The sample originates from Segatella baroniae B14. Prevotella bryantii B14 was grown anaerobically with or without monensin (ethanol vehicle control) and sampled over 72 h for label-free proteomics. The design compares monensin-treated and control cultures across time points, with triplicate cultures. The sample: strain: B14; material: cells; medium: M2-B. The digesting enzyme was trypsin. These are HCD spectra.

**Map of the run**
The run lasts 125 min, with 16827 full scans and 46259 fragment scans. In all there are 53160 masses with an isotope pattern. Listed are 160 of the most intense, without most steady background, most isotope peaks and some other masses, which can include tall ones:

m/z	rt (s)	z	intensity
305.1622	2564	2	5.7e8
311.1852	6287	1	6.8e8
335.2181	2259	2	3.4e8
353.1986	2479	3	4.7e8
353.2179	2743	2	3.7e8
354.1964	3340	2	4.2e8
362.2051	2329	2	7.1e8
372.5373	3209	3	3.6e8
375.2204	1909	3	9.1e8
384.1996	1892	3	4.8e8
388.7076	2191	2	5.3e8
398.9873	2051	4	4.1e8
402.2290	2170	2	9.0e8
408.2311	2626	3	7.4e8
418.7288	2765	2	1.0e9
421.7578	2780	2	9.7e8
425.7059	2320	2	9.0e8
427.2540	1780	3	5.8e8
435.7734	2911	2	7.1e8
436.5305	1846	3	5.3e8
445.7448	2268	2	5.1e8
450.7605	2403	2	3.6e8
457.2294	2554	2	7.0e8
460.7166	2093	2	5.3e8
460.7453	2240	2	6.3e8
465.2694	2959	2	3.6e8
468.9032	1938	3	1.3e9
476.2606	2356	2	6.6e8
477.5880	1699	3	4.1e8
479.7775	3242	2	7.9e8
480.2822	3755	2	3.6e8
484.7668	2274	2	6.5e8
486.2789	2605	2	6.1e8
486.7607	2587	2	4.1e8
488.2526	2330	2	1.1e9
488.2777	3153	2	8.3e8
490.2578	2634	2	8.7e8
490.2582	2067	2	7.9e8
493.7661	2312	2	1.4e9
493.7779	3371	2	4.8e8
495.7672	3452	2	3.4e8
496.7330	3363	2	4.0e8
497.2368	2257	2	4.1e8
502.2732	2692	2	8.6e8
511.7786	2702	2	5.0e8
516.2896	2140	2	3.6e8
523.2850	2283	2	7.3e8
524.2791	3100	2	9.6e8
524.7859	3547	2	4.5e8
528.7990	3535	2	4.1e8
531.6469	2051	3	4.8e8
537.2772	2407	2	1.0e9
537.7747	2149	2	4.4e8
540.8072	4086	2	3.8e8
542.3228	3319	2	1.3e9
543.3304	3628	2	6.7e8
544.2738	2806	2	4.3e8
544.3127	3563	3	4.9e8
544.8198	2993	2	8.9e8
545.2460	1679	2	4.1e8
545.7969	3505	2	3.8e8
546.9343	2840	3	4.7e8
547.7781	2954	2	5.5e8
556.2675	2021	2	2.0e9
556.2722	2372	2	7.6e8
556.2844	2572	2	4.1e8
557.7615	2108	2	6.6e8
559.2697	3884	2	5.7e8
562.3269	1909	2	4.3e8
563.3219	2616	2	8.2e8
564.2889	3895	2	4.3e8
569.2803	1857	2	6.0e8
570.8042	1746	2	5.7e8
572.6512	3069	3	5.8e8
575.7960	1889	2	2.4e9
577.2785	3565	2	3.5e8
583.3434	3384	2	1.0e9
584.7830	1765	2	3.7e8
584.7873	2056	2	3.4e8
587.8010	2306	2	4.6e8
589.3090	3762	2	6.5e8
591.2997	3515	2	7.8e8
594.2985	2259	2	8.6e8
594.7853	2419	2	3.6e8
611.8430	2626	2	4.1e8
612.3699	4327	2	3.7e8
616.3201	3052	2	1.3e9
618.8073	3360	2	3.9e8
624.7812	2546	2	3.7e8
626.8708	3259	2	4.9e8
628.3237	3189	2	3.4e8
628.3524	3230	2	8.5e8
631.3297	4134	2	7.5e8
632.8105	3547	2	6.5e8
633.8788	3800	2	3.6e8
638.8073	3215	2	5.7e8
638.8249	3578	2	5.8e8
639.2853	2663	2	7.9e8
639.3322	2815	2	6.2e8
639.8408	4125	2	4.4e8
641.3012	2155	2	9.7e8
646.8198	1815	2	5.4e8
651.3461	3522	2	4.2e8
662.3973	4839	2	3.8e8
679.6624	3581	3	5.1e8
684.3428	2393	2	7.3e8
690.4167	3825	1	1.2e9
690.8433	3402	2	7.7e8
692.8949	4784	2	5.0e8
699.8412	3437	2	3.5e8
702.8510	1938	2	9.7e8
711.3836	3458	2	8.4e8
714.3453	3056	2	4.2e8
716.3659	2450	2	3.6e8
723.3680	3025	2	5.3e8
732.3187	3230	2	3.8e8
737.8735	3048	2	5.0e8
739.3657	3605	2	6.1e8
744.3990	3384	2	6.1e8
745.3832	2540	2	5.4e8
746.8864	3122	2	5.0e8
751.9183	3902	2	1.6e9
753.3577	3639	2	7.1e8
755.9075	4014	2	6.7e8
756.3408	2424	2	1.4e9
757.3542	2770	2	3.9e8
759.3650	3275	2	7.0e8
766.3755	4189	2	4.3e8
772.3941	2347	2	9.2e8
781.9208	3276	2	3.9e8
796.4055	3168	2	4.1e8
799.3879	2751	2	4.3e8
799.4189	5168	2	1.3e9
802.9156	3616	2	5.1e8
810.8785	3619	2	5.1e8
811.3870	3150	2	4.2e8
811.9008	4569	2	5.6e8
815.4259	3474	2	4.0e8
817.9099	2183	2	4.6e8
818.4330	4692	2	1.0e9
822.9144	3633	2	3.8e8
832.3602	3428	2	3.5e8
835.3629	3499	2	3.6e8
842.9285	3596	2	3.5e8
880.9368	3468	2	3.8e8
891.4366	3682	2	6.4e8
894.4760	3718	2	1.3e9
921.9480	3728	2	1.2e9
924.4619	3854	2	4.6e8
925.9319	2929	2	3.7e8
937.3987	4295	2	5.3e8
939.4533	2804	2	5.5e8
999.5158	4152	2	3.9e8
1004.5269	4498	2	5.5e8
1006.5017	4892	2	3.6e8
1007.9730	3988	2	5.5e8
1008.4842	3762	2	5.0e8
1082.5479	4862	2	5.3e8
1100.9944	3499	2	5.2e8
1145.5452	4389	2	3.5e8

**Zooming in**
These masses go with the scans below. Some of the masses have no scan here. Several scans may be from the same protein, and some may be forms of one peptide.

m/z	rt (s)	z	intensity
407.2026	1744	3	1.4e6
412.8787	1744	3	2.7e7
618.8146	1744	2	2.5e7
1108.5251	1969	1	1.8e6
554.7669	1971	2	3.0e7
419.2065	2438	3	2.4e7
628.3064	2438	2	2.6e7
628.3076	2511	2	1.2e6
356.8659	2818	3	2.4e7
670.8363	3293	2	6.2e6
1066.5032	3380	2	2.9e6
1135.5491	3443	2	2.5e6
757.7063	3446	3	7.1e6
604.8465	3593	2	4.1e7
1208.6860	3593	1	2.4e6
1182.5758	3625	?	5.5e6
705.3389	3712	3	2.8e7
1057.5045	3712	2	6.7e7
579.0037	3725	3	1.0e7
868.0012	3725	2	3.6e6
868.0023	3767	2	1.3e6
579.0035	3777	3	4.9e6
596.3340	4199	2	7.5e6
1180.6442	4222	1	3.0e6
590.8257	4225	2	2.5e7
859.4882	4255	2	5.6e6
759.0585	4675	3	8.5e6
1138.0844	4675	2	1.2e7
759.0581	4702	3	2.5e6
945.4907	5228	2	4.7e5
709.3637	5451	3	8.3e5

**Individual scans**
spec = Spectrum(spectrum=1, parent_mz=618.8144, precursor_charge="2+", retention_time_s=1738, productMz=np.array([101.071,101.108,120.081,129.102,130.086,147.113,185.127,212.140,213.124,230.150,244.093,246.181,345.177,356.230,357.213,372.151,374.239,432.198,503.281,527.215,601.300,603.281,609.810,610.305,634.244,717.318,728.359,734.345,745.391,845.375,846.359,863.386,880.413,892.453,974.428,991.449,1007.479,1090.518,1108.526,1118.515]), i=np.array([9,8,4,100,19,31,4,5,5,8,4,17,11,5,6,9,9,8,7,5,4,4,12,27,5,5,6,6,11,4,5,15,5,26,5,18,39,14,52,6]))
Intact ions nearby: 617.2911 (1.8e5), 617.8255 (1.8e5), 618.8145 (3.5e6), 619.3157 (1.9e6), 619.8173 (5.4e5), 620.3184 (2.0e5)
Interpreted peaks: imm Q 101.071, a1 101.108, imm F 120.081, y1-H2O 129.102, y1-NH3 130.086, y1 147.113, b2-H2O 212.140, b2-NH3 213.124, b2 230.150, internal-NE 244.093, y2 246.181, b3 345.177, y3-H2O 356.230, y3-NH3 357.213, internal-QNE 372.151, y3 374.239, b7++ 432.198, y4 503.281, b5-NH3 603.281, p-H2O++ 609.810, p-NH3++ 610.305, b6-NH3 717.318, y6-NH3 728.359, b6 734.345, b7-H2O 845.375, b7-NH3 846.359, b7 863.386, y7 892.453, b8-NH3 974.428, b8 991.449, y8 1007.479, b9 1090.518, y9 1108.526
Best candidate: KTDFQNEQVK
Match probability: 0.99
Other candidates: n/a
Protein: Peptidase, M16 family (PBR_1208, D8DZ96, Segatella baroniae)

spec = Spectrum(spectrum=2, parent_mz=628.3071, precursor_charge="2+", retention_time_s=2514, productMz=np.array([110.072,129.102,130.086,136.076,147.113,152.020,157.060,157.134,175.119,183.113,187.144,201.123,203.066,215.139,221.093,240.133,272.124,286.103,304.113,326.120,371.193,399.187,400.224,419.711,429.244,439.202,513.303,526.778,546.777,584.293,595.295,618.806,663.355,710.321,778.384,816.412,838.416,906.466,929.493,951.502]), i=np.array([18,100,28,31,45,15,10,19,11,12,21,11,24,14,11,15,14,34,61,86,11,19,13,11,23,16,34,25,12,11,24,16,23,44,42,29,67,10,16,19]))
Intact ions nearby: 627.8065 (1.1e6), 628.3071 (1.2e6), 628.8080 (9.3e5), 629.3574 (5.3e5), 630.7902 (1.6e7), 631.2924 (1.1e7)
Interpreted peaks: imm Y 136.076, y1 175.119, b2 221.093, y9++ 546.777, y5 663.355, y6 778.384, y7 906.466
Best candidate: YGEKDFINNR
Match probability: 0.90
Other candidates: n/a
Protein: Peptidase, M16 family (PBR_1208, D8DZ96, Segatella baroniae)

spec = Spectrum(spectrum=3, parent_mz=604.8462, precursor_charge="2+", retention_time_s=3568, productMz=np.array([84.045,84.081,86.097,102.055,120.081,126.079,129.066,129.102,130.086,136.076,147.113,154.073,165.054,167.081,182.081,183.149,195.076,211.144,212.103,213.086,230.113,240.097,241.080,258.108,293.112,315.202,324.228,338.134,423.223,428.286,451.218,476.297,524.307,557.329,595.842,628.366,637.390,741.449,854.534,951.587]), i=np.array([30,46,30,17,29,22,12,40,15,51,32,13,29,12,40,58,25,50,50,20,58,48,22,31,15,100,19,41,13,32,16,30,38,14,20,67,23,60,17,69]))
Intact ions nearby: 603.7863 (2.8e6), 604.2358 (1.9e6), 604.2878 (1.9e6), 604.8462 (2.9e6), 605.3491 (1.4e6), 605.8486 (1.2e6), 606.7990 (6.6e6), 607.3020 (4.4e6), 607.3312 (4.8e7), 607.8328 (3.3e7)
Interpreted peaks: imm E-H2O 84.045, imm K-NH3 84.081, imm L/I 86.097, imm E 102.055, y1-H2O 129.102, y1-NH3 130.086, y1 147.113, internal-PL-CO 183.149, internal-PL 211.144, a2 230.113, b2-H2O 240.097, b2-NH3 241.080, b2 258.108, y3 315.202, internal-PLI 324.228, b3-NH3 338.134, y4 428.286, b4-NH3 451.218, y9++ 476.297, internal-PLIAE 524.307, y5 557.329, p-H2O++ 595.842, y6 628.366, internal-PLIAEL 637.390, y7 741.449, y8 854.534, y9 951.587
Best candidate: QEPLIAELPAK
Match probability: 0.99
Other candidates: n/a
Protein: Peptidase, M16 family (PBR_1208, D8DZ96, Segatella baroniae)

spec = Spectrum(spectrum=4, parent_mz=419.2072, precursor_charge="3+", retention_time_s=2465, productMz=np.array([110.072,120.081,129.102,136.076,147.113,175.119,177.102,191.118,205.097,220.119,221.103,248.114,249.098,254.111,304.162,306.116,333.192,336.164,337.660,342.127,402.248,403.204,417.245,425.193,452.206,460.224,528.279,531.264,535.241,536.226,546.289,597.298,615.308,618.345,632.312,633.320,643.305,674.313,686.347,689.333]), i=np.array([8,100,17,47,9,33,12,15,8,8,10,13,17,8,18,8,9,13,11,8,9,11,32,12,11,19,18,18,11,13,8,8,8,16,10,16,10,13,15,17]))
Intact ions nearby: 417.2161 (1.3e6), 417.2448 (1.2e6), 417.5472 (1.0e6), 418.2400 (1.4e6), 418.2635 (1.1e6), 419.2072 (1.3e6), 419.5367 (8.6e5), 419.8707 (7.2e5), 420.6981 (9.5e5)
Interpreted peaks: imm F 120.081, imm Y 136.076, y1 175.119, y3 403.204, b4-H2O 460.224
Best candidate: YGEKDFINNR
Match probability: 0.60
Other candidates: n/a
Protein: Peptidase, M16 family (PBR_1208, D8DZ96, Segatella baroniae), if the peptide is right

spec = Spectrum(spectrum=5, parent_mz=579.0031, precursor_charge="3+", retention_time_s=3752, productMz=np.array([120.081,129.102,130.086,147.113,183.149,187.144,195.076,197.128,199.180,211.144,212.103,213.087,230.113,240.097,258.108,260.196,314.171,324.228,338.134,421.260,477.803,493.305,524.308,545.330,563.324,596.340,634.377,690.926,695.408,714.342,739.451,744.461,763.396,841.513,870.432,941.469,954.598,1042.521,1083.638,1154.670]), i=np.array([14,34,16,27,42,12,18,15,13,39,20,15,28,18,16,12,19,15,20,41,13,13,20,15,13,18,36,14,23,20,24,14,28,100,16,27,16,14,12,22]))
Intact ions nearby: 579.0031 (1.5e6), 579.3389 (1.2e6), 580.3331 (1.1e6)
Compared with scan 3, the neutral mass is about 526.31 Da heavier. Recurring here: scan 3's b2 and y1. Shifted by that mass, divided by the ion's charge: that scan's y3 to 841.513 (y8 here), y4 to 954.598 (y9 here), y5 to 1083.638 (y10 here), y6 to 1154.670 (y11 here), y9++ to 739.451 (y14++ here).
Interpreted peaks: y1-H2O 129.102, y1-NH3 130.086, y1 147.113, internal-PL-CO 183.149, internal-PL 211.144, a2 230.113, b2-H2O 240.097, b2 258.108, internal-IAE 314.171, internal-PLI 324.228, b3-NH3 338.134, y8++ 421.260, y9++ 477.803, y14+++ 493.305, internal-PLIAE 524.308, y5 545.330, b5-H2O 563.324, internal-PAKGEI 596.340, y13++ 690.926, y14++ 739.451, y7 744.461, b7-H2O 763.396, y8 841.513, y9 954.598, y10 1083.638, y11 1154.670
Best candidate: QEPLIAELPAKGEIVK
Match probability: 0.99
Other candidates: n/a
Protein: Peptidase, M16 family (PBR_1208, D8DZ96, Segatella baroniae)

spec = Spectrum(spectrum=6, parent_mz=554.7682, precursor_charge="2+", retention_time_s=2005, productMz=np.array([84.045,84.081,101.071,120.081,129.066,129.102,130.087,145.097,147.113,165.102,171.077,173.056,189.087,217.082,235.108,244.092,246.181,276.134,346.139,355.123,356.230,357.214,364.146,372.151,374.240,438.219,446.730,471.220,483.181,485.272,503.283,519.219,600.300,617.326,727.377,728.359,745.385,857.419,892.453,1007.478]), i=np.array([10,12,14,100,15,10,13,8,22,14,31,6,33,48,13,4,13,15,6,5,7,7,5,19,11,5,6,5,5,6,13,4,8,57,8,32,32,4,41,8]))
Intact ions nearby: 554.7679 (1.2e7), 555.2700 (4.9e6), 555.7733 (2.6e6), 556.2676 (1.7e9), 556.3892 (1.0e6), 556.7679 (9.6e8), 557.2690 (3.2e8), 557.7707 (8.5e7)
Against scan 1, this peptide measures about 128.09 Da lighter. The peaks in common include that scan's y1, y2, y3, y4, y7 and y8. Moved by the same mass: that scan's b3 to 217.082 (b2 here).
Interpreted peaks: imm E-H2O 84.045, imm K-NH3 84.081, imm Q 101.071, imm F 120.081, y1-H2O 129.102, y1-NH3 130.087, y1 147.113, a2 189.087, b2 217.082, internal-NE 244.092, y2 246.181, internal-FQ 276.134, b3-H2O 346.139, y3-H2O 356.230, y3-NH3 357.214, internal-QNE 372.151, y3 374.240, y7-NH3++ 438.219, y7++ 446.730, internal-NEQV 471.220, y4-H2O 485.272, y4 503.283, internal-FQNE 519.219, y5-NH3 600.300, y5 617.326, y6-H2O 727.377, y6-NH3 728.359, y6 745.385, y7 892.453, y8 1007.478
Best candidate: TDFQNEQVK
Match probability: 0.99
Other candidates: n/a
Protein: Peptidase, M16 family (PBR_1208, D8DZ96, Segatella baroniae)

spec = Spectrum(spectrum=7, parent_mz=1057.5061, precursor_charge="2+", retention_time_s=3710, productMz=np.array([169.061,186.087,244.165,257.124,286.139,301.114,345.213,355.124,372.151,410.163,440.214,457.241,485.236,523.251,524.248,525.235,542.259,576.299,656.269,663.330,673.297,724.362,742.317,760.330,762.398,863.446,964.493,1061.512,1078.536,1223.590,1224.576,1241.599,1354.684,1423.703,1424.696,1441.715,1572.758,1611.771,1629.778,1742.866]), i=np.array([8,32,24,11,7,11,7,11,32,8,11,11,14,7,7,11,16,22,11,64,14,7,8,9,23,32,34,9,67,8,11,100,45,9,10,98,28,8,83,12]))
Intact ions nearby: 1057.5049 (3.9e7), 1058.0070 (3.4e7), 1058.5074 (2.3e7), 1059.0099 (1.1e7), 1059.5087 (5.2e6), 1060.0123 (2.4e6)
Interpreted peaks: b2-NH3 169.061, b2 186.087, y2 244.165, b3 257.124, internal-DLG 286.139, internal-NAD 301.114, y3 345.213, b4-NH3 355.124, b4 372.151, a5 457.241, b5 485.236, b6-H2O 524.248, b6-NH3 525.235, b6 542.259, y6 576.299, b7-NH3 656.269, y7 663.330, b7 673.297, b8-H2O 742.317, b8 760.330, y8 762.398, y9 863.446, y10 964.493, y11-NH3 1061.512, y11 1078.536, y12-H2O 1223.590, y12-NH3 1224.576, y12 1241.599, y13 1354.684, y14-H2O 1423.703, y14-NH3 1424.696, y14 1441.715, y15 1572.758, y16-H2O 1611.771, y16 1629.778, y17 1742.866
Best candidate: ANADLGMSLYNTTVSGSSTPK
Match probability: 0.99
Other candidates: n/a
Protein: Peptidase, M16 family (PBR_1208, D8DZ96, Segatella baroniae)

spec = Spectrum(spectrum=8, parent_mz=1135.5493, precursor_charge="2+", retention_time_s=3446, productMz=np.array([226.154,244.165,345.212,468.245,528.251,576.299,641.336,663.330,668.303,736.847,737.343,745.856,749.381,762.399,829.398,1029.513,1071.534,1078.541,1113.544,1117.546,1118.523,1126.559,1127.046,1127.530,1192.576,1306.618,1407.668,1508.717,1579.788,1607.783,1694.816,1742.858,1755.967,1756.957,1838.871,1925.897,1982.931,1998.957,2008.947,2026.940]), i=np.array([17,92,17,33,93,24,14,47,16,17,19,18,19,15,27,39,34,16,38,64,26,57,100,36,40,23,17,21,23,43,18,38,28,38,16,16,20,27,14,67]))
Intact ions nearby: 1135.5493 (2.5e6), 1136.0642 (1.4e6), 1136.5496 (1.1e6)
Compared with scan 7, this peptide measures about 156.09 Da heavier. The peaks in common include scan 7's y2, y3, y6, y7, y8, y11 and y17. Moved by the same mass: that scan's b5 to 641.336 (b6 here), b7 to 829.398 (b8 here).
Interpreted peaks: y2-H2O 226.154, y2 244.165, y3 345.212, b5 528.251, y6 576.299, b6 641.336, y7 663.330, b14-H2O++ 745.856, y8 762.399, b8 829.398, b10 1029.513, y11 1078.541, p-H2O++ 1126.559, p-NH3++ 1127.046, b11 1192.576, b12 1306.618, b13 1407.668, b14 1508.717, a15 1579.788, b15 1607.783, b16 1694.816, y17 1742.858, b18 1838.871, b19 1925.897, a20 1998.957, b20-H2O 2008.947, b20 2026.940
Best candidate: RANADLGMSLYNTTVSGSSTPK
Match probability: 0.90
Other candidates: n/a
Protein: Peptidase, M16 family (PBR_1208, D8DZ96, Segatella baroniae)

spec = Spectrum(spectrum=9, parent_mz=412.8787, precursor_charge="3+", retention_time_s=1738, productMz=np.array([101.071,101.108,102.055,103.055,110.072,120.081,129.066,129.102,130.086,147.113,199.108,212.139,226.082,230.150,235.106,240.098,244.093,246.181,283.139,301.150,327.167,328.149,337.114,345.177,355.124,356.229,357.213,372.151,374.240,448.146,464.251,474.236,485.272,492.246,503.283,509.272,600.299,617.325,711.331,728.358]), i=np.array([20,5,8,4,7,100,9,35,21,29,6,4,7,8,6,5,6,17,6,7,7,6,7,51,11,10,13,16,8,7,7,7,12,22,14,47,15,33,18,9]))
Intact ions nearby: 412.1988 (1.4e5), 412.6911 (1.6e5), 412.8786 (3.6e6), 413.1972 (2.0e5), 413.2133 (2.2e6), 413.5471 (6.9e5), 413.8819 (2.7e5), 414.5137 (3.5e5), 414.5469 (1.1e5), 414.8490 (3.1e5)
Same neutral mass as scan 1, in a different charge state and at about the same time. Recurring here: scan 1's b2, b3, y1, y2, y3 and y4.
Interpreted peaks: imm Q 101.071, a1 101.108, imm E 102.055, imm F 120.081, y1-H2O 129.102, y1-NH3 130.086, y1 147.113, b2-H2O 212.139, internal-NE-H2O 226.082, b2 230.150, internal-NE 244.093, y2 246.181, b3-H2O 327.167, b3-NH3 328.149, b3 345.177, y3-H2O 356.229, y3-NH3 357.213, internal-QNE 372.151, y3 374.240, a4 464.251, b4-H2O 474.236, y4-H2O 485.272, b4 492.246, y4 503.283, y5-NH3 600.299, y5 617.325, y6-NH3 728.358
Best candidate: KTDFQNEQVK
Match probability: 0.99
Other candidates: n/a
Protein: Peptidase, M16 family (PBR_1208, D8DZ96, Segatella baroniae)

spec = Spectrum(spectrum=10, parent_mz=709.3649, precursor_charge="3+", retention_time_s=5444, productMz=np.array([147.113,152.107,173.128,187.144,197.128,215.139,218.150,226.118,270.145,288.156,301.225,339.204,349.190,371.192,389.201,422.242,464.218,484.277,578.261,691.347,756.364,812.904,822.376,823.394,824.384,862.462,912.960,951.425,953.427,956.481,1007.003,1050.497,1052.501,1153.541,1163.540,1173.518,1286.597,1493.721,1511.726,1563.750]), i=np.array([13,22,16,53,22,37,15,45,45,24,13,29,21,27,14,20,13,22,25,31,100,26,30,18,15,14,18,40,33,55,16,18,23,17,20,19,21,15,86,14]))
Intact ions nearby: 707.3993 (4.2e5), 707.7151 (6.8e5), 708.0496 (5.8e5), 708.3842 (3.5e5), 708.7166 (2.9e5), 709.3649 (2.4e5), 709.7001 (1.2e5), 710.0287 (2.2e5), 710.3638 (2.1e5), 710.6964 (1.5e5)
Interpreted peaks: nothing assigned
Best candidate: none found

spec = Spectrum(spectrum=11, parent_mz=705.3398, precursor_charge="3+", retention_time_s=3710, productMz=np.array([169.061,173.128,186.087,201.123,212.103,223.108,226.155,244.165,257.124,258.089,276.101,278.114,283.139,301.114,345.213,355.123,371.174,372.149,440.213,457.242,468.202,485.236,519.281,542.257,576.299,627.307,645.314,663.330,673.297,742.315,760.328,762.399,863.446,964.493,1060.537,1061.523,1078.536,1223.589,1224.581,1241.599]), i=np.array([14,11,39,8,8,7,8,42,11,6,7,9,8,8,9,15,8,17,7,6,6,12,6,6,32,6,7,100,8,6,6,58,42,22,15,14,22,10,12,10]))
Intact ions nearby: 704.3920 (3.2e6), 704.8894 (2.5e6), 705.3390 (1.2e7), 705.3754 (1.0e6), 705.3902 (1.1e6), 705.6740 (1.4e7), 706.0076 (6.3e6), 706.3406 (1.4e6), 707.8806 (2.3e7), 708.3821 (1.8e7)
Same neutral mass as scan 7, in a different charge state and at about the same time. The peaks in common include scan 7's y3, y6, y7, y8, y9, y10, y11 and y12.
Interpreted peaks: b2-NH3 169.061, internal-SL-CO 173.128, b2 186.087, internal-SL 201.123, y2-H2O 226.155, y2 244.165, b3 257.124, internal-GMS-H2O 258.089, internal-GMS 276.101, internal-YN 278.114, internal-NAD 301.114, y3 345.213, b4-NH3 355.123, b4 372.149, a5 457.242, b5 485.236, y5 519.281, b6 542.257, y6 576.299, y7-H2O 645.314, y7 663.330, b7 673.297, b8-H2O 742.315, b8 760.328, y8 762.399, y9 863.446, y10 964.493, y11 1078.536, y12-H2O 1223.589, y12-NH3 1224.581, y12 1241.599
Best candidate: ANADLGMSLYNTTVSGSSTPK
Match probability: 0.99
Other candidates: n/a
Protein: Peptidase, M16 family (PBR_1208, D8DZ96, Segatella baroniae)

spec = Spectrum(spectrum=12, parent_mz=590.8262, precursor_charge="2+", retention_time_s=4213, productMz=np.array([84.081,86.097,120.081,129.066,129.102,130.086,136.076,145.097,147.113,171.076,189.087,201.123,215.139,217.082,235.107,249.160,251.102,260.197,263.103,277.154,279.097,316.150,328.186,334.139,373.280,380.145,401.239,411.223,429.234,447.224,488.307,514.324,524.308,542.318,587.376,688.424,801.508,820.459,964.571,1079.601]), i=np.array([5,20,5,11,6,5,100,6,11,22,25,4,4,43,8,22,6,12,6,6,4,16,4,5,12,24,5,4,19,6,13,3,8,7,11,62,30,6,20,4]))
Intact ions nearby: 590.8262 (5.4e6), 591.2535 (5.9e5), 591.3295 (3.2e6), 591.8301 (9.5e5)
Interpreted peaks: imm K-NH3 84.081, imm L/I 86.097, y1-H2O 129.102, y1-NH3 130.086, imm Y 136.076, y1 147.113, a2 189.087, internal-TV 201.123, internal-IT 215.139, b2 217.082, internal-YI-CO 249.160, internal-DY-CO 251.102, y2 260.197, internal-YI 277.154, internal-DY 279.097, internal-TVD 316.150, internal-VDL 328.186, y3 373.280, b3 380.145, internal-ITVD 429.234, y4 488.307, y5 587.376, y6 688.424, y7 801.508, y8 964.571, y9 1079.601
Best candidate: TDYITVDLLK
Match probability: 0.99
Other candidates: n/a
Protein: Peptidase, M16 family (PBR_1208, D8DZ96, Segatella baroniae)

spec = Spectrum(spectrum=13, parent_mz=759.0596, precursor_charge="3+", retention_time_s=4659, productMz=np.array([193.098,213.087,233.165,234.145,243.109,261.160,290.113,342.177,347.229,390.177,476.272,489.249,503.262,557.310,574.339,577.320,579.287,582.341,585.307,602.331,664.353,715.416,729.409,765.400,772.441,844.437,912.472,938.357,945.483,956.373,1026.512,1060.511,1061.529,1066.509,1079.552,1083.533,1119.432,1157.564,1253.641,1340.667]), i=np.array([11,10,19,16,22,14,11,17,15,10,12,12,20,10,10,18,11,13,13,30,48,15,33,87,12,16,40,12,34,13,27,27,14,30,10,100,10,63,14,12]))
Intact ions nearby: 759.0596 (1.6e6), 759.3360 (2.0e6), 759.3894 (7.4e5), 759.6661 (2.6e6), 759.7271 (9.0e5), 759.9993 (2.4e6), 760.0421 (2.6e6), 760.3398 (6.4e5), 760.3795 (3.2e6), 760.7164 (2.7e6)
Interpreted peaks: a2 233.165, y2 234.145, internal-NQ 243.109, b2 261.160, internal-NQV 342.177, y3 347.229, internal-FNQ 390.177, y4 476.272, internal-FNQV 489.249, b4 503.262, a5 574.339, y5 577.320, b5-NH3 585.307, b5 602.331, y6 664.353, b6 715.416, y7 765.400, b7 772.441, y8 912.472, y9 1026.512, y10-NH3 1066.509, b10 1079.552, y10 1083.533, y12 1253.641, y13 1340.667
Best candidate: LFNQVIGYSGIGNFTSTELSK
Match probability: 0.99
Other candidates: n/a
Protein: Peptidase, M16 family (PBR_1208, D8DZ96, Segatella baroniae)
Probably mixed in: TDGSAGHNDTYPDTDFFLFR (3+), giving y4 582.341, y5 729.409, y6 844.437, y7 945.483, b10 956.373, y8 1060.511, b11 1119.432, y9 1157.564

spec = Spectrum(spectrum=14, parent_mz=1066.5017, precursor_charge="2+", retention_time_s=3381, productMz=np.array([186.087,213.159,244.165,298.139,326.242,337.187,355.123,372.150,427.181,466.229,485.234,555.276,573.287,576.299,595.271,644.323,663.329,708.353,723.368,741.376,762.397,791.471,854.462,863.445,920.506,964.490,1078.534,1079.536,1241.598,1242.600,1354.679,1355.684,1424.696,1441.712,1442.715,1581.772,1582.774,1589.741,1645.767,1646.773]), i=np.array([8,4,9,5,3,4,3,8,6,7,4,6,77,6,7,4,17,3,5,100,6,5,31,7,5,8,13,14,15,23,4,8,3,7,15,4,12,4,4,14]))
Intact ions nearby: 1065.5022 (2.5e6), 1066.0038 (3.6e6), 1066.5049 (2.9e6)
Interpreted peaks: b2 186.087, y2 244.165, b4-NH3 355.123, b4 372.150, b5 485.234, y6 576.299, y7 663.329, y8 762.397, y9 863.445, y10 964.490, y11 1078.534, y11 13C 1079.536, y12 1241.598, y12 13C 1242.600, y13 1354.679, y13 13C 1355.684, y14-NH3 1424.696, y14 1441.712, y14 13C 1442.715, y16-CH4SO 1581.772, y16-CH4SO 13C 1582.774, y16 1645.767, y16 13C 1646.773
Best candidate: ANADLGM(ox)SLYNTTVSGSSTPK picked at isotope +2
Match probability: 0.98
Other candidates: n/a
Protein: Peptidase, M16 family (PBR_1208, D8DZ96, Segatella baroniae)

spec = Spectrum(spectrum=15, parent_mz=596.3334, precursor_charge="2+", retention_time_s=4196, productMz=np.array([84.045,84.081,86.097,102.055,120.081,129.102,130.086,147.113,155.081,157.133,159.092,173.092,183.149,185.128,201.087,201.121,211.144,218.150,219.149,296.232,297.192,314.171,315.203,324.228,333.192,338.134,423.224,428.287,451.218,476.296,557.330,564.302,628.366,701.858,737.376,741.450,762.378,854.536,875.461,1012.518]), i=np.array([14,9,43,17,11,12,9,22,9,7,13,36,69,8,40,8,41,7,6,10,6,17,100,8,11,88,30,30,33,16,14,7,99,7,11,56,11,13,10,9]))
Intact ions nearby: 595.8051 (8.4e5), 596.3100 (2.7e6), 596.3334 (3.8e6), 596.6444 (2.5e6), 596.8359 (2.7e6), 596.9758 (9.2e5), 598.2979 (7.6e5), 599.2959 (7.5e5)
Relative to scan 3, the neutral mass is about 17.03 Da lighter. The peaks in common include scan 3's y1, y3, y4, y5, y6, y7, y8 and y9++.
Interpreted peaks: a1 84.045, imm K-NH3 84.081, imm L/I 86.097, imm E 102.055, y1-H2O 129.102, y1-NH3 130.086, y1 147.113, internal-IA-CO 157.133, internal-PL-CO 183.149, internal-IA 185.128, y2-NH3 201.121, internal-PL 211.144, y2 218.150, y3-H2O 297.192, y3 315.203, internal-PLI 324.228, b3 338.134, a4 423.224, y4 428.287, b4 451.218, y9++ 476.296, y5 557.330, b5 564.302, y6 628.366, y7 741.450, y8 854.536
Best candidate: (pyro)-QEPLIAELPAK
Match probability: 0.99
Other candidates: n/a
Protein: Peptidase, M16 family (PBR_1208, D8DZ96, Segatella baroniae)
Probably mixed in: AELAGSVFHLTAEQWK (3+), giving b2 201.087, b3 314.171, y2 333.192, y6 762.378, y7 875.461, y8 1012.518

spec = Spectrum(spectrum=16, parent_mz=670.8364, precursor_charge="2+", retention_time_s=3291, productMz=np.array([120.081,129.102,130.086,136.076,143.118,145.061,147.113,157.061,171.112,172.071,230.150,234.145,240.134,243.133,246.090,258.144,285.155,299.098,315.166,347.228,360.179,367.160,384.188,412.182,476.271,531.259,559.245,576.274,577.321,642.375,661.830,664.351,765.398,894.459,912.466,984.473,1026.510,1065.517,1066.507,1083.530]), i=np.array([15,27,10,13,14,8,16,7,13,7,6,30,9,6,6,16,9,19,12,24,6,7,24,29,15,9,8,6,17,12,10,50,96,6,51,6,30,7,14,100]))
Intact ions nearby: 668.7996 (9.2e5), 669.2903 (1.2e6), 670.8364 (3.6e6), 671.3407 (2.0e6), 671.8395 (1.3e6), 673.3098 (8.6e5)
Against scan 13, the neutral mass is about 934.50 Da lighter. The peaks in common include that scan's y3, y4, y5, y6, y7, y8, y9 and y10.
Interpreted peaks: imm F 120.081, y1-H2O 129.102, y1-NH3 130.086, internal-GI-CO 143.118, b2 145.061, y1 147.113, internal-GI 171.112, internal-GN 172.071, a3 230.150, y2 234.145, b3-H2O 240.134, internal-EL 243.133, b3 258.144, internal-IGN 285.155, b4 315.166, y3 347.228, b5-NH3 412.182, y4 476.271, b6-NH3 559.245, b6 576.274, y5 577.321, p-H2O++ 661.830, y6 664.351, y7 765.398, y8-H2O 894.459, y8 912.466, y9 1026.510, y10-H2O 1065.517, y10-NH3 1066.507, y10 1083.530
Best candidate: SGIGNFTSTELSK
Match probability: 0.99
Other candidates: n/a
Protein: Peptidase, M16 family (PBR_1208, D8DZ96, Segatella baroniae)

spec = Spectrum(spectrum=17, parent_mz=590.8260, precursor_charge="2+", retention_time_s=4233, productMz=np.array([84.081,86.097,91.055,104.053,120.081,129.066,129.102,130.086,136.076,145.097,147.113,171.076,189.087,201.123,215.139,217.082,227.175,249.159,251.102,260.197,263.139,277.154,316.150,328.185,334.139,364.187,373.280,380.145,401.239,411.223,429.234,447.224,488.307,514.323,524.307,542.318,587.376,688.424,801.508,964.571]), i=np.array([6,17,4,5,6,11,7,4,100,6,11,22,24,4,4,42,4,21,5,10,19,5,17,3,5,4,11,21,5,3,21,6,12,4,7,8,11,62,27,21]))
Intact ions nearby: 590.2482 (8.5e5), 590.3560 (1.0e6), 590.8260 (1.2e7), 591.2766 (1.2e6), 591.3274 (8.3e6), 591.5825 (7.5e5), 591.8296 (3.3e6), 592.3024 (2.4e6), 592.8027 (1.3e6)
The same precursor as scan 12 and at about the same time. The peaks in common include that scan's y1, y2, y3, y4, y5, y6, y7 and y8.
Interpreted peaks: imm K-NH3 84.081, imm L/I 86.097, y1-H2O 129.102, y1-NH3 130.086, imm Y 136.076, y1 147.113, a2 189.087, internal-TV 201.123, internal-IT 215.139, b2 217.082, internal-LL 227.175, internal-YI-CO 249.159, y2 260.197, internal-YI 277.154, internal-TVD 316.150, internal-VDL 328.185, y3 373.280, b3 380.145, internal-ITVD 429.234, y4 488.307, y5 587.376, y6 688.424, y7 801.508, y8 964.571
Best candidate: TDYITVDLLK
Match probability: 0.99
Other candidates: n/a
Protein: Peptidase, M16 family (PBR_1208, D8DZ96, Segatella baroniae)

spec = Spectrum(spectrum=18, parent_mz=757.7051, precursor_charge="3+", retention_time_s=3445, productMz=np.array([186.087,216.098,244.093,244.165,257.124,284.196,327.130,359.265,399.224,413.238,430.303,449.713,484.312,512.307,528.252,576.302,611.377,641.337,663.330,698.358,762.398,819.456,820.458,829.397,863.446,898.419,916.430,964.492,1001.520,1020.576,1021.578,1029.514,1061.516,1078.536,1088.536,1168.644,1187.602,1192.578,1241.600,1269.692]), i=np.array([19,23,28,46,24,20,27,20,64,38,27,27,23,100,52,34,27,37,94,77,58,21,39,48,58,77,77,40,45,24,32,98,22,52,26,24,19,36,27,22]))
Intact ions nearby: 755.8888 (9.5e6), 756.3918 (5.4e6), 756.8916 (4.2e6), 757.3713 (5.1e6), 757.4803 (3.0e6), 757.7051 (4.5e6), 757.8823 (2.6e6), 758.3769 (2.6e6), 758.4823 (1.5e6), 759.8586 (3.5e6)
Interpreted peaks: internal-AN 186.087, internal-NT 216.098, y2 244.165, internal-ANA 257.124, b9-H2O++ 449.713, b5 528.252, y6 576.302, b6 641.337, y7 663.330, b7 698.358, y8 762.398, b8 829.397, y9 863.446, b9-H2O 898.419, b9 916.430, y10 964.492, a10 1001.520, b10 1029.514, y11-NH3 1061.516, y11 1078.536, b11 1192.578, y12 1241.600
Best candidate: RANADLGMSLYNTTVSGSSTPK picked at isotope +1
Match probability: 0.99
Other candidates: n/a
Protein: Peptidase, M16 family (PBR_1208, D8DZ96, Segatella baroniae)

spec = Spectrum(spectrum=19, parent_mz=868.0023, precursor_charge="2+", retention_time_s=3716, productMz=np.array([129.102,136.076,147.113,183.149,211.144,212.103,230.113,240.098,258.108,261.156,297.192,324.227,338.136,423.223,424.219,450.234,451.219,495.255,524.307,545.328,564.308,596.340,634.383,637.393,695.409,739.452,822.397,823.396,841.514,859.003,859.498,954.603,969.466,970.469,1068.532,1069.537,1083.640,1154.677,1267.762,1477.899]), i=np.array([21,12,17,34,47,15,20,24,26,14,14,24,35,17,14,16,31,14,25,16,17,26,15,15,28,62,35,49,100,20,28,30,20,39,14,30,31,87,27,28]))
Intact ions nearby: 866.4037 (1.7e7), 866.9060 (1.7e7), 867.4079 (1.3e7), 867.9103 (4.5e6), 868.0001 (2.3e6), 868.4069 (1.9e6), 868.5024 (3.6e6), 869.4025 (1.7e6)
Same neutral mass as scan 5, in a different charge state. Shared peaks include that scan's b2, y1, y5, y8, y9, y10, y11 and y14++.
Interpreted peaks: y1-H2O 129.102, y1 147.113, internal-PL-CO 183.149, internal-PL 211.144, a2 230.113, b2-H2O 240.098, b2 258.108, internal-PAK 297.192, internal-PLI 324.227, b3-NH3 338.136, b4-H2O 450.234, b4-NH3 451.219, internal-PLIAE 524.307, y5 545.328, b5-NH3 564.308, internal-PAKGEI 596.340, y12++ 634.383, internal-PLIAEL 637.393, y14++ 739.452, y8 841.514, p-H2O++ 859.003, p-H2O++ 13C 859.498, y9 954.603, y10 1083.640, y11 1154.677, y12 1267.762, y14 1477.899
Best candidate: QEPLIAELPAKGEIVK
Match probability: 0.99
Other candidates: n/a
Protein: Peptidase, M16 family (PBR_1208, D8DZ96, Segatella baroniae)
Probably mixed in: MGM(ox)TNIVFPTEAYNK (2+), giving y2 261.156, y3 424.219, y4 495.255, y7 822.397, y8 969.466, y9 1068.532

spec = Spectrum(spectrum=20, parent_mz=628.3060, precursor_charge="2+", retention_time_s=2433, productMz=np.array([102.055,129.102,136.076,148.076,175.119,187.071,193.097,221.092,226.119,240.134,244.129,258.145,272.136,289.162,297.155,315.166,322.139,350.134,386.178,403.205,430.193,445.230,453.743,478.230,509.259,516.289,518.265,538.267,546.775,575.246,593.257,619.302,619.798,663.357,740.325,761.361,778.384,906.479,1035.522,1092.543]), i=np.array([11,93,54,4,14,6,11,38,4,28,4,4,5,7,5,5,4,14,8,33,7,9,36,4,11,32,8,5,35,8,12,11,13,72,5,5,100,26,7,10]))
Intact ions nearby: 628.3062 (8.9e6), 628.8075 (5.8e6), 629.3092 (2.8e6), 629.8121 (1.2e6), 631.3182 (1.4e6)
Same precursor as scan 2. The peaks in common include that scan's b2, y1, y5, y6, y7 and y9++.
Interpreted peaks: imm E 102.055, imm Y 136.076, y1 175.119, internal-GE 187.071, a2 193.097, b2 221.092, internal-EK-H2O 240.134, internal-KD 244.129, internal-EK 258.145, y2-NH3 272.136, y2 289.162, internal-GEK-H2O 297.155, internal-GEK 315.166, a3 322.139, b3 350.134, y3-NH3 386.178, y3 403.205, internal-GEKD 430.193, y7-NH3++ 445.230, y7++ 453.743, b4 478.230, y8-H2O++ 509.259, y4 516.289, y8++ 518.265, y9-NH3++ 538.267, y9++ 546.775, b5-H2O 575.246, b5 593.257, p-H2O++ 619.302, p-NH3++ 619.798, y5 663.357, b6 740.325, y6-NH3 761.361, y6 778.384, y7 906.479, y8 1035.522, y9 1092.543
Best candidate: YGEKDFINNR
Match probability: 0.99
Other candidates: n/a
Protein: Peptidase, M16 family (PBR_1208, D8DZ96, Segatella baroniae)

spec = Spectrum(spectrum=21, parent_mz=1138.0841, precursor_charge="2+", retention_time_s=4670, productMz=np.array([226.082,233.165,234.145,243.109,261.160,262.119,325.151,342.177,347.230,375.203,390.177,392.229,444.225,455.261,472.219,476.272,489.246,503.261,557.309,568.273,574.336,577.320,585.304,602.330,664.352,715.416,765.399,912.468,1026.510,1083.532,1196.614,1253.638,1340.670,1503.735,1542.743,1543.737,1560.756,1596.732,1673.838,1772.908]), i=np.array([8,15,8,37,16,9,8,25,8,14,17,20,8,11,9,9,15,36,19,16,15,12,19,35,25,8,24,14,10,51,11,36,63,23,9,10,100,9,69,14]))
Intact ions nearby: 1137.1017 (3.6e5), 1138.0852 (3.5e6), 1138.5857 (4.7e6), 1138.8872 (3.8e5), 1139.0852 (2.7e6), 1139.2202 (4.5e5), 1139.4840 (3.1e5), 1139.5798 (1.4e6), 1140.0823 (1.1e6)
Same neutral mass as scan 13, at another charge and at about the same time. Shared peaks include scan 13's y5, y6, y7, y8, y9, y10, y12 and y13.
Interpreted peaks: a2 233.165, y2 234.145, internal-NQ 243.109, b2 261.160, internal-FN 262.119, internal-NQV 342.177, y3 347.230, b3 375.203, internal-FNQ 390.177, internal-NQVI 455.261, y4 476.272, internal-FNQV 489.246, b4 503.261, a5 574.336, y5 577.320, b5-NH3 585.304, b5 602.330, y6 664.352, b6 715.416, y7 765.399, y8 912.468, y9 1026.510, y10 1083.532, y11 1196.614, y12 1253.638, y13 1340.670, y14 1503.735, y15-H2O 1542.743, y15-NH3 1543.737, y15 1560.756, y16 1673.838, y17 1772.908
Best candidate: LFNQVIGYSGIGNFTSTELSK
Match probability: 0.99
Other candidates: n/a
Protein: Peptidase, M16 family (PBR_1208, D8DZ96, Segatella baroniae)

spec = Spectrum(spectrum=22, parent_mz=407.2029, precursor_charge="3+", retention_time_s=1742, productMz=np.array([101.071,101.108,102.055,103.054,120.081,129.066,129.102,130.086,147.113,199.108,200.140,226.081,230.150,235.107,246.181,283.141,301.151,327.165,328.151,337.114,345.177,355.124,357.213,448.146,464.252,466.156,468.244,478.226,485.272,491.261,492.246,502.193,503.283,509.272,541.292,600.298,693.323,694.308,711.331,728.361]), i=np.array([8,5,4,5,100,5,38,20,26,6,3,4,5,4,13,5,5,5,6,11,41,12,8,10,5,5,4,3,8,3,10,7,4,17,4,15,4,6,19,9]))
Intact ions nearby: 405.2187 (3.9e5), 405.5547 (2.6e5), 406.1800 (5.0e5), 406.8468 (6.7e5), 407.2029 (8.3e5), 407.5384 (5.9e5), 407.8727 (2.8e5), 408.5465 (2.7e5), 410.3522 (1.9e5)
Relative to scan 1, the neutral mass is about 17.03 Da lighter. Shared peaks include scan 1's b2, b3, y1, y2 and y4.
Interpreted peaks: imm Q 101.071, a1 101.108, imm E 102.055, imm F 120.081, y1-H2O 129.102, y1-NH3 130.086, y1 147.113, internal-QN(-nh3) 226.081, b2 230.150, y2 246.181, b3-H2O 327.165, b3-NH3 328.151, internal-QN(-nh3)E-H2O 337.114, b3 345.177, internal-QN(-nh3)E 355.124, y3-NH3 357.213, a4 464.252, y4-H2O 485.272, b4 492.246, internal-FQN(-nh3)E 502.193, y4 503.283, y5 600.298, y6-NH3 711.331, y6 728.361
Best candidate: KTDFQN(-nh3)EQVK
Match probability: 0.65
Other candidates: KTDFQ(-nh3)NEQVK - 0.05
Positional isomers that this scan does not fully resolve.
Protein: Peptidase, M16 family (PBR_1208, D8DZ96, Segatella baroniae), if the peptide is right

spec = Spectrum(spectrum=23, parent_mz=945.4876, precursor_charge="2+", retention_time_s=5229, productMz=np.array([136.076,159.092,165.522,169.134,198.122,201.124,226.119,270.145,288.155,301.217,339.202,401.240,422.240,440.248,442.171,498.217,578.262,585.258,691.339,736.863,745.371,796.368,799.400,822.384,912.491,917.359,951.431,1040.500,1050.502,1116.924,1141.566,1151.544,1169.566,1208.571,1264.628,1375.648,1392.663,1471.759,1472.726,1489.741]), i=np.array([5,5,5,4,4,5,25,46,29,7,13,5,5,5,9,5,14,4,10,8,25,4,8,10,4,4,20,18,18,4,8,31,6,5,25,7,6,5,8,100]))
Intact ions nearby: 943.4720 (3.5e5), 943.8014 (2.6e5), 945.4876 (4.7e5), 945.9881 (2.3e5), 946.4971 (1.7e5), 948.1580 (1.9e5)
Interpreted peaks: internal-PQ-CO 198.122, y2-NH3 201.124, internal-PQ 226.119, b3-H2O 270.145, b3 288.155, internal-IPQ 339.202, b4 401.240, internal-PQLT 440.248, y5 578.262, y6 691.339, y13-NH3++ 736.863, y13++ 745.371, y7 822.384, y8 951.431, y9 1050.502, y10 1151.544, y11 1264.628, y12-NH3 1375.648, y13-NH3 1472.726, y13 1489.741
Best candidate: SSIIPQLTVEMINDMAK
Match probability: 0.99
Other candidates: n/a
Protein: Peptidase, M16 family (PBR_1208, D8DZ96, Segatella baroniae)

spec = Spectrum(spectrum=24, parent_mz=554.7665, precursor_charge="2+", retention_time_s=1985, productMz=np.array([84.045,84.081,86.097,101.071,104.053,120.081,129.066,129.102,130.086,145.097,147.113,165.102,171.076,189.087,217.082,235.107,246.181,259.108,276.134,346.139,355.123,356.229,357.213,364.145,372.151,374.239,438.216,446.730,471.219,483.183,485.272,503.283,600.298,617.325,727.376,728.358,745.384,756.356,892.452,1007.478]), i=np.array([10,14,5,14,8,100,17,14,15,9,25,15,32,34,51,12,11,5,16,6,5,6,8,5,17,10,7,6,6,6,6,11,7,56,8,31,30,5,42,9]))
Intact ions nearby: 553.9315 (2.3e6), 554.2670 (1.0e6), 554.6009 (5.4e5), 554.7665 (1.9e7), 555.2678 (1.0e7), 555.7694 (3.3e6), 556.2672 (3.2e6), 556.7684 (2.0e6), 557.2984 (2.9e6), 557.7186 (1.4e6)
The same precursor as scan 6 and at about the same time. Recurring here: that scan's y2, y3, y4, y5, y6, y7, y7++ and y8.
Interpreted peaks: imm E-H2O 84.045, imm K-NH3 84.081, imm Q 101.071, imm F 120.081, y1-H2O 129.102, y1-NH3 130.086, y1 147.113, a2 189.087, b2 217.082, y2 246.181, internal-FQ 276.134, b3-H2O 346.139, y3-H2O 356.229, y3-NH3 357.213, internal-QNE 372.151, y3 374.239, y7-NH3++ 438.216, y7++ 446.730, internal-NEQV 471.219, y4-H2O 485.272, y4 503.283, y5-NH3 600.298, y5 617.325, y6-H2O 727.376, y6-NH3 728.358, y6 745.384, y7 892.452, y8 1007.478
Best candidate: TDFQNEQVK
Match probability: 0.99
Other candidates: n/a
Protein: Peptidase, M16 family (PBR_1208, D8DZ96, Segatella baroniae)

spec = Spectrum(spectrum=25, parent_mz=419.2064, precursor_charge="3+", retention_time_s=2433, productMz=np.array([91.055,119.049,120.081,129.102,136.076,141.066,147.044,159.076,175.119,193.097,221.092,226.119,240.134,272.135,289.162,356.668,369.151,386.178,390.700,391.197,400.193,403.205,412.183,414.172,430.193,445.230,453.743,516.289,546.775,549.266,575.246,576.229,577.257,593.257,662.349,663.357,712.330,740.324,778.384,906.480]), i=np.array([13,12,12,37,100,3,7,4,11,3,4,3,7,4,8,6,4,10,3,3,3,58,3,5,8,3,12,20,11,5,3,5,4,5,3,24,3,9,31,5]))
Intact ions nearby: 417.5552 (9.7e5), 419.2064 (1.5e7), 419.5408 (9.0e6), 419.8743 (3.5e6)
The same neutral mass as scan 20, in a different charge state and at about the same time. Shared peaks include scan 20's y2, y3, y4, y5, y6, y7, y7++ and y9++.
Interpreted peaks: imm F 120.081, imm Y 136.076, y1 175.119, a2 193.097, b2 221.092, y2-NH3 272.135, y2 289.162, y3-NH3 386.178, internal-KDF 391.197, y3 403.205, internal-GEKD 430.193, y7-NH3++ 445.230, y7++ 453.743, y4 516.289, y9++ 546.775, b5-H2O 575.246, b5-NH3 576.229, b5 593.257, y5 663.357, a6 712.330, b6 740.324, y6 778.384, y7 906.480
Best candidate: YGEKDFINNR
Match probability: 0.99
Other candidates: n/a
Protein: Peptidase, M16 family (PBR_1208, D8DZ96, Segatella baroniae)

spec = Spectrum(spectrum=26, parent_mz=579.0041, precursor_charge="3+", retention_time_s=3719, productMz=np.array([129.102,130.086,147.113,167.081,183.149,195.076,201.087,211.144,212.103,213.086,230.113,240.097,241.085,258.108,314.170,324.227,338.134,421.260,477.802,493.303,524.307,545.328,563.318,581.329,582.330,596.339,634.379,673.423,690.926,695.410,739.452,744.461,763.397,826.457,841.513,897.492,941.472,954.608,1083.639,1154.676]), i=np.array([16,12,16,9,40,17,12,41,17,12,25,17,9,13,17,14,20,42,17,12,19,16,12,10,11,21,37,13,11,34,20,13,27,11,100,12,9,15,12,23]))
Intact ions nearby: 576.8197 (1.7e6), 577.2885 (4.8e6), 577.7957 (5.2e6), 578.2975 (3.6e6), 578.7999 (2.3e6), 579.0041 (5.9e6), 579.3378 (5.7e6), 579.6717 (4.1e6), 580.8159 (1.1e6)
Same neutral mass as scan 19, at another charge and at about the same time. Shared peaks include that scan's b2, y1, y5, y8, y10, y11, y12++ and y14++.
Interpreted peaks: y1-H2O 129.102, y1-NH3 130.086, y1 147.113, internal-PL-CO 183.149, internal-AE 201.087, internal-PL 211.144, a2 230.113, b2-H2O 240.097, b2 258.108, internal-IAE 314.170, internal-PLI 324.227, b3-NH3 338.134, y8++ 421.260, y9++ 477.802, y14+++ 493.303, internal-PLIAE 524.307, y5 545.328, b5-H2O 563.318, b5 581.329, internal-PAKGEI 596.339, y12++ 634.379, y6 673.423, y13++ 690.926, y14++ 739.452, y7 744.461, b7-H2O 763.397, y8 841.513, y10 1083.639, y11 1154.676
Best candidate: QEPLIAELPAKGEIVK
Match probability: 0.99
Other candidates: n/a
Protein: Peptidase, M16 family (PBR_1208, D8DZ96, Segatella baroniae)

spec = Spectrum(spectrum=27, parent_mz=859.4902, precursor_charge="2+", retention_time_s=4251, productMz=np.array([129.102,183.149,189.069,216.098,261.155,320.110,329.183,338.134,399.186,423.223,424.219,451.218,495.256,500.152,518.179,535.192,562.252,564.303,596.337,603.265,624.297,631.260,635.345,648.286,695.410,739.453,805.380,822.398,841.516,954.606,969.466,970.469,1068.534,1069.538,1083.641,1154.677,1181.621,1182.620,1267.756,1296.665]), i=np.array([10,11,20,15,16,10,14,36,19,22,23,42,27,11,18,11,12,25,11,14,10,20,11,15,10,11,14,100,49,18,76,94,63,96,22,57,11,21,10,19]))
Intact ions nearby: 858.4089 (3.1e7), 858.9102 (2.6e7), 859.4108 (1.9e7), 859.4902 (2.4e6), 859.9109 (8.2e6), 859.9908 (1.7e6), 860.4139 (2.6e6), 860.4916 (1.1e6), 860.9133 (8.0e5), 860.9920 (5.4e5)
Compared with scan 5, this peptide measures about 17.02 Da lighter. The peaks in common include that scan's y8, y9, y10, y11 and y14++.
Interpreted peaks: y1-H2O 129.102, b3 338.134, a4 423.223, b4 451.218, b5 564.303, internal-PAKGEI 596.337, b6 635.345, y14++ 739.453, y8 841.516, y9 954.606, y10 1083.641, y11 1154.677, y12 1267.756
Best candidate: (pyro)-QEPLIAELPAKGEIVK
Match probability: 0.90
Other candidates: n/a
Protein: Peptidase, M16 family (PBR_1208, D8DZ96, Segatella baroniae)
Probably mixed in: MGMTNIVFPTEAYNK (2+), giving b2 189.069, y2 261.155, b3 320.110, y3 424.219, y4 495.256, y5 624.297, b6 648.286, y7 822.398, y8 969.466, y9 1068.534, y10 1181.621

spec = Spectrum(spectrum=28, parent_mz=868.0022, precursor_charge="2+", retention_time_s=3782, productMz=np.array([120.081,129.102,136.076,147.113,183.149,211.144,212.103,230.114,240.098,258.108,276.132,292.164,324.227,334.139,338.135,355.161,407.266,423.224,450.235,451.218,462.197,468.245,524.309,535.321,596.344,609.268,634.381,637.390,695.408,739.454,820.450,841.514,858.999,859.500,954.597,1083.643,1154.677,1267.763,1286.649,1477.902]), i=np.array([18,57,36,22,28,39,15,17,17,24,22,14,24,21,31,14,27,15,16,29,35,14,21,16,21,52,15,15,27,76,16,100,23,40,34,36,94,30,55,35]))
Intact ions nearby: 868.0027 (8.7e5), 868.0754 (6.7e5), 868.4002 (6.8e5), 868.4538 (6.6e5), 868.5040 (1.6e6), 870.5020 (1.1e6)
The same precursor as scan 19. Recurring here: scan 19's y8, y9, y10, y11, y12, y12++, y14 and y14++.
Interpreted peaks: y1-H2O 129.102, y1 147.113, internal-PL-CO 183.149, internal-PL 211.144, a2 230.114, b2-H2O 240.098, b2 258.108, internal-PLI 324.227, b3-NH3 338.135, b3 355.161, b4-H2O 450.235, b4-NH3 451.218, b4 468.245, internal-PLIAE 524.309, internal-PAKGEI 596.344, y12++ 634.381, internal-PLIAEL 637.390, y14++ 739.454, y8 841.514, p-H2O++ 858.999, p-H2O++ 13C 859.500, y9 954.597, y10 1083.643, y11 1154.677, y12 1267.763, y14 1477.902
Best candidate: QEPLIAELPAKGEIVK
Match probability: 0.99
Other candidates: n/a
Protein: Peptidase, M16 family (PBR_1208, D8DZ96, Segatella baroniae)

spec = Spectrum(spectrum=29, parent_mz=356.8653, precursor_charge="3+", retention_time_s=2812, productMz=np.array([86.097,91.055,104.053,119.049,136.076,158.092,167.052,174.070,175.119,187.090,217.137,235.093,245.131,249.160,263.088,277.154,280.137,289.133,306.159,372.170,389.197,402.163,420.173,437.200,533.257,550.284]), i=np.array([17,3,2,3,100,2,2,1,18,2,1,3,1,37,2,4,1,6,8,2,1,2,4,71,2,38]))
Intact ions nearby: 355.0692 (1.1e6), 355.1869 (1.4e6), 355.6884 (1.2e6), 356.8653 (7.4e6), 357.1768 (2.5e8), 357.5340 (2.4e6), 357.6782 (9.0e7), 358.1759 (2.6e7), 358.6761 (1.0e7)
Interpreted peaks: imm L/I 86.097
Best candidate: LTAWVDHVK
Match probability: 0.60
Other candidates: n/a
Protein: Peptidase, M16 family (PBR_1208, D8DZ96, Segatella baroniae), if the peptide is right

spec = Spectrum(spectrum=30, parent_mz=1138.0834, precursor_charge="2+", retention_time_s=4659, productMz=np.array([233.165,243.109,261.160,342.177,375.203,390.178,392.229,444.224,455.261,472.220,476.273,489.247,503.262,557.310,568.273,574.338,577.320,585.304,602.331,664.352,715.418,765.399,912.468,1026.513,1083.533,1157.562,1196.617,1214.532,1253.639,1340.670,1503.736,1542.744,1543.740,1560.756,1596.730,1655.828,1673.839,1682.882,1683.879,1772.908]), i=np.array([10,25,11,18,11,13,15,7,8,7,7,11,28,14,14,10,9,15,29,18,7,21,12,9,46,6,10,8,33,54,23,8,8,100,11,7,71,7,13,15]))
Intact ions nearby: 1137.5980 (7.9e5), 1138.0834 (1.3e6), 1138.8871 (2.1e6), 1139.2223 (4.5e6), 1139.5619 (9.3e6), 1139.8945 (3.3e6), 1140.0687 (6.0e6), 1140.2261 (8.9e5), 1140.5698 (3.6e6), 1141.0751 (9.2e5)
The same precursor as scan 21 and at about the same time. Recurring here: scan 21's y10, y11, y12, y13, y14, y15, y16 and y17.
Interpreted peaks: a2 233.165, internal-NQ 243.109, b2 261.160, internal-NQV 342.177, b3 375.203, internal-FNQ 390.178, internal-NQVI 455.261, y4 476.273, internal-FNQV 489.247, b4 503.262, a5 574.338, y5 577.320, b5-NH3 585.304, b5 602.331, y6 664.352, b6 715.418, y7 765.399, y8 912.468, y9 1026.513, y10 1083.533, y11 1196.617, y12 1253.639, y13 1340.670, y14 1503.736, y15-H2O 1542.744, y15-NH3 1543.740, y15 1560.756, y16-H2O 1655.828, y16 1673.839, y17 1772.908
Best candidate: LFNQVIGYSGIGNFTSTELSK
Match probability: 0.99
Other candidates: n/a
Protein: Peptidase, M16 family (PBR_1208, D8DZ96, Segatella baroniae)

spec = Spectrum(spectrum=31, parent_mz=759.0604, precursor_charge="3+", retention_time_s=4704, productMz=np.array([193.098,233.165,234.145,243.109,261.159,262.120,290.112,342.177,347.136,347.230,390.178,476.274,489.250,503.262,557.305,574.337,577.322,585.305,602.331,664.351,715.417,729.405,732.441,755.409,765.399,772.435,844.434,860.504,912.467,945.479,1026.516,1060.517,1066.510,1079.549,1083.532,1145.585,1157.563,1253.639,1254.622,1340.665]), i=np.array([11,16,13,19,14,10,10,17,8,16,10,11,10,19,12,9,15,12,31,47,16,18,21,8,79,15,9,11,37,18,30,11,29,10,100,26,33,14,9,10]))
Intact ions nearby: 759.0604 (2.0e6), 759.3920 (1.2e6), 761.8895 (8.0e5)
The same precursor as scan 13. The peaks in common include scan 13's y5, y6, y7, y8, y9, y10, y12 and y13.
Interpreted peaks: a2 233.165, y2 234.145, internal-NQ 243.109, b2 261.159, internal-FN 262.120, internal-NQV 342.177, y3 347.230, internal-FNQ 390.178, y4 476.274, internal-FNQV 489.250, b4 503.262, a5 574.337, y5 577.322, b5-NH3 585.305, b5 602.331, y6 664.351, b6 715.417, b7-NH3 755.409, y7 765.399, b7 772.435, y8 912.467, y9 1026.516, y10-NH3 1066.510, b10 1079.549, y10 1083.532, y12 1253.639, y13 1340.665
Best candidate: LFNQVIGYSGIGNFTSTELSK
Match probability: 0.99
Other candidates: n/a
Protein: Peptidase, M16 family (PBR_1208, D8DZ96, Segatella baroniae)

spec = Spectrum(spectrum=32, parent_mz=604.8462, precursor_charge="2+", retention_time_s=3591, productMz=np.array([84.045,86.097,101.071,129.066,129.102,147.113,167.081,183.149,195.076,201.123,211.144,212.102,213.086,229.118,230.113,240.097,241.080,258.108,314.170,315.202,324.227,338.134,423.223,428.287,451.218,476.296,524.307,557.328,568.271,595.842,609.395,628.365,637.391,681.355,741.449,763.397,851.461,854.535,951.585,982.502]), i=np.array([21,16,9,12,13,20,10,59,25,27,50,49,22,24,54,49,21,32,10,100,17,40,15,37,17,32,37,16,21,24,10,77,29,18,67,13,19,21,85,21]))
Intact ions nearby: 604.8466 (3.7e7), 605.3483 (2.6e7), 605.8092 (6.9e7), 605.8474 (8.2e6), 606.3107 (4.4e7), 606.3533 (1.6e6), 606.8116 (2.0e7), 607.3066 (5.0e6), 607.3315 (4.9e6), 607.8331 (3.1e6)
Same precursor as scan 3 and at about the same time. Shared peaks include that scan's y3, y4, y5, y6, y7, y8, y9 and y9++.
Interpreted peaks: imm E-H2O 84.045, imm L/I 86.097, a1 101.071, y1-H2O 129.102, y1 147.113, internal-PL-CO 183.149, y2-NH3 201.123, internal-PL 211.144, a2 230.113, b2-H2O 240.097, b2-NH3 241.080, b2 258.108, internal-IAE 314.170, y3 315.202, internal-PLI 324.227, b3-NH3 338.134, y4 428.287, b4-NH3 451.218, y9++ 476.296, internal-PLIAE 524.307, y5 557.328, p-H2O++ 595.842, y6 628.365, internal-PLIAEL 637.391, y7 741.449, b7-H2O 763.397, y8 854.535, y9 951.585
Best candidate: QEPLIAELPAK
Match probability: 0.99
Other candidates: n/a
Protein: Peptidase, M16 family (PBR_1208, D8DZ96, Segatella baroniae)

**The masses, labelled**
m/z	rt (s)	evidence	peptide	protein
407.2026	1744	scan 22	KTDFQN(-nh3)EQVK (uncertain)	Peptidase, M16 family (D8DZ96), if the peptide is right
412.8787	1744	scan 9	KTDFQNEQVK	Peptidase, M16 family (D8DZ96)
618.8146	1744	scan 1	KTDFQNEQVK	Peptidase, M16 family (D8DZ96)
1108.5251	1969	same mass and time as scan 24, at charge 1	TDFQNEQVK	Peptidase, M16 family (D8DZ96)
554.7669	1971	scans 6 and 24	TDFQNEQVK	Peptidase, M16 family (D8DZ96)
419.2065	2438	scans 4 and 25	YGEKDFINNR	Peptidase, M16 family (D8DZ96)
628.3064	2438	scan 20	YGEKDFINNR	Peptidase, M16 family (D8DZ96)
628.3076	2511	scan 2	YGEKDFINNR	Peptidase, M16 family (D8DZ96)
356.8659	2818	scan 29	LTAWVDHVK (uncertain)	Peptidase, M16 family (D8DZ96), if the peptide is right
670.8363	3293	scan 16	SGIGNFTSTELSK	Peptidase, M16 family (D8DZ96)
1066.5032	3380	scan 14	ANADLGM(ox)SLYNTTVSGSSTPK picked at isotope +2	Peptidase, M16 family (D8DZ96)
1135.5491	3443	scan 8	RANADLGMSLYNTTVSGSSTPK	Peptidase, M16 family (D8DZ96)
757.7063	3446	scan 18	RANADLGMSLYNTTVSGSSTPK picked at isotope +1	Peptidase, M16 family (D8DZ96)
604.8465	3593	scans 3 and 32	QEPLIAELPAK	Peptidase, M16 family (D8DZ96)
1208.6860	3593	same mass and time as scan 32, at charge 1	QEPLIAELPAK	Peptidase, M16 family (D8DZ96)
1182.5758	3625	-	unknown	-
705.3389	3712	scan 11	ANADLGMSLYNTTVSGSSTPK	Peptidase, M16 family (D8DZ96)
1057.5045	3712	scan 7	ANADLGMSLYNTTVSGSSTPK	Peptidase, M16 family (D8DZ96)
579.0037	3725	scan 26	QEPLIAELPAKGEIVK	Peptidase, M16 family (D8DZ96)
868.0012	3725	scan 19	QEPLIAELPAKGEIVK	Peptidase, M16 family (D8DZ96)
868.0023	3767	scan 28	QEPLIAELPAKGEIVK	Peptidase, M16 family (D8DZ96)
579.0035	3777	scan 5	QEPLIAELPAKGEIVK	Peptidase, M16 family (D8DZ96)
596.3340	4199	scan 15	(pyro)-QEPLIAELPAK	Peptidase, M16 family (D8DZ96)
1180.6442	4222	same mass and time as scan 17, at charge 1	TDYITVDLLK	Peptidase, M16 family (D8DZ96)
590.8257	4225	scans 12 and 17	TDYITVDLLK	Peptidase, M16 family (D8DZ96)
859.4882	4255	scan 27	(pyro)-QEPLIAELPAKGEIVK	Peptidase, M16 family (D8DZ96)
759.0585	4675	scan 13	LFNQVIGYSGIGNFTSTELSK	Peptidase, M16 family (D8DZ96)
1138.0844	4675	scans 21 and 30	LFNQVIGYSGIGNFTSTELSK	Peptidase, M16 family (D8DZ96)
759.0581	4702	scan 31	LFNQVIGYSGIGNFTSTELSK	Peptidase, M16 family (D8DZ96)
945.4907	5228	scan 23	SSIIPQLTVEMINDMAK	Peptidase, M16 family (D8DZ96)
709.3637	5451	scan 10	unknown	-

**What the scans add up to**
- Scans 1, 2, 3, 5, 6, 7, 8, 9, 11, 12, 13, 14, 15, 16, 17, 18, 19, 20, 21, 23, 24, 25, 26, 27, 28, 30, 31 and 32: 11 peptides of Peptidase, M16 family (PBR_1208, D8DZ96, Segatella baroniae). These scans cover residues 436-452, 475-484, 504-519, 543-552, 564-594 and 600-621 of its 942 residues. Scans 4, 22 and 29 may belong here too.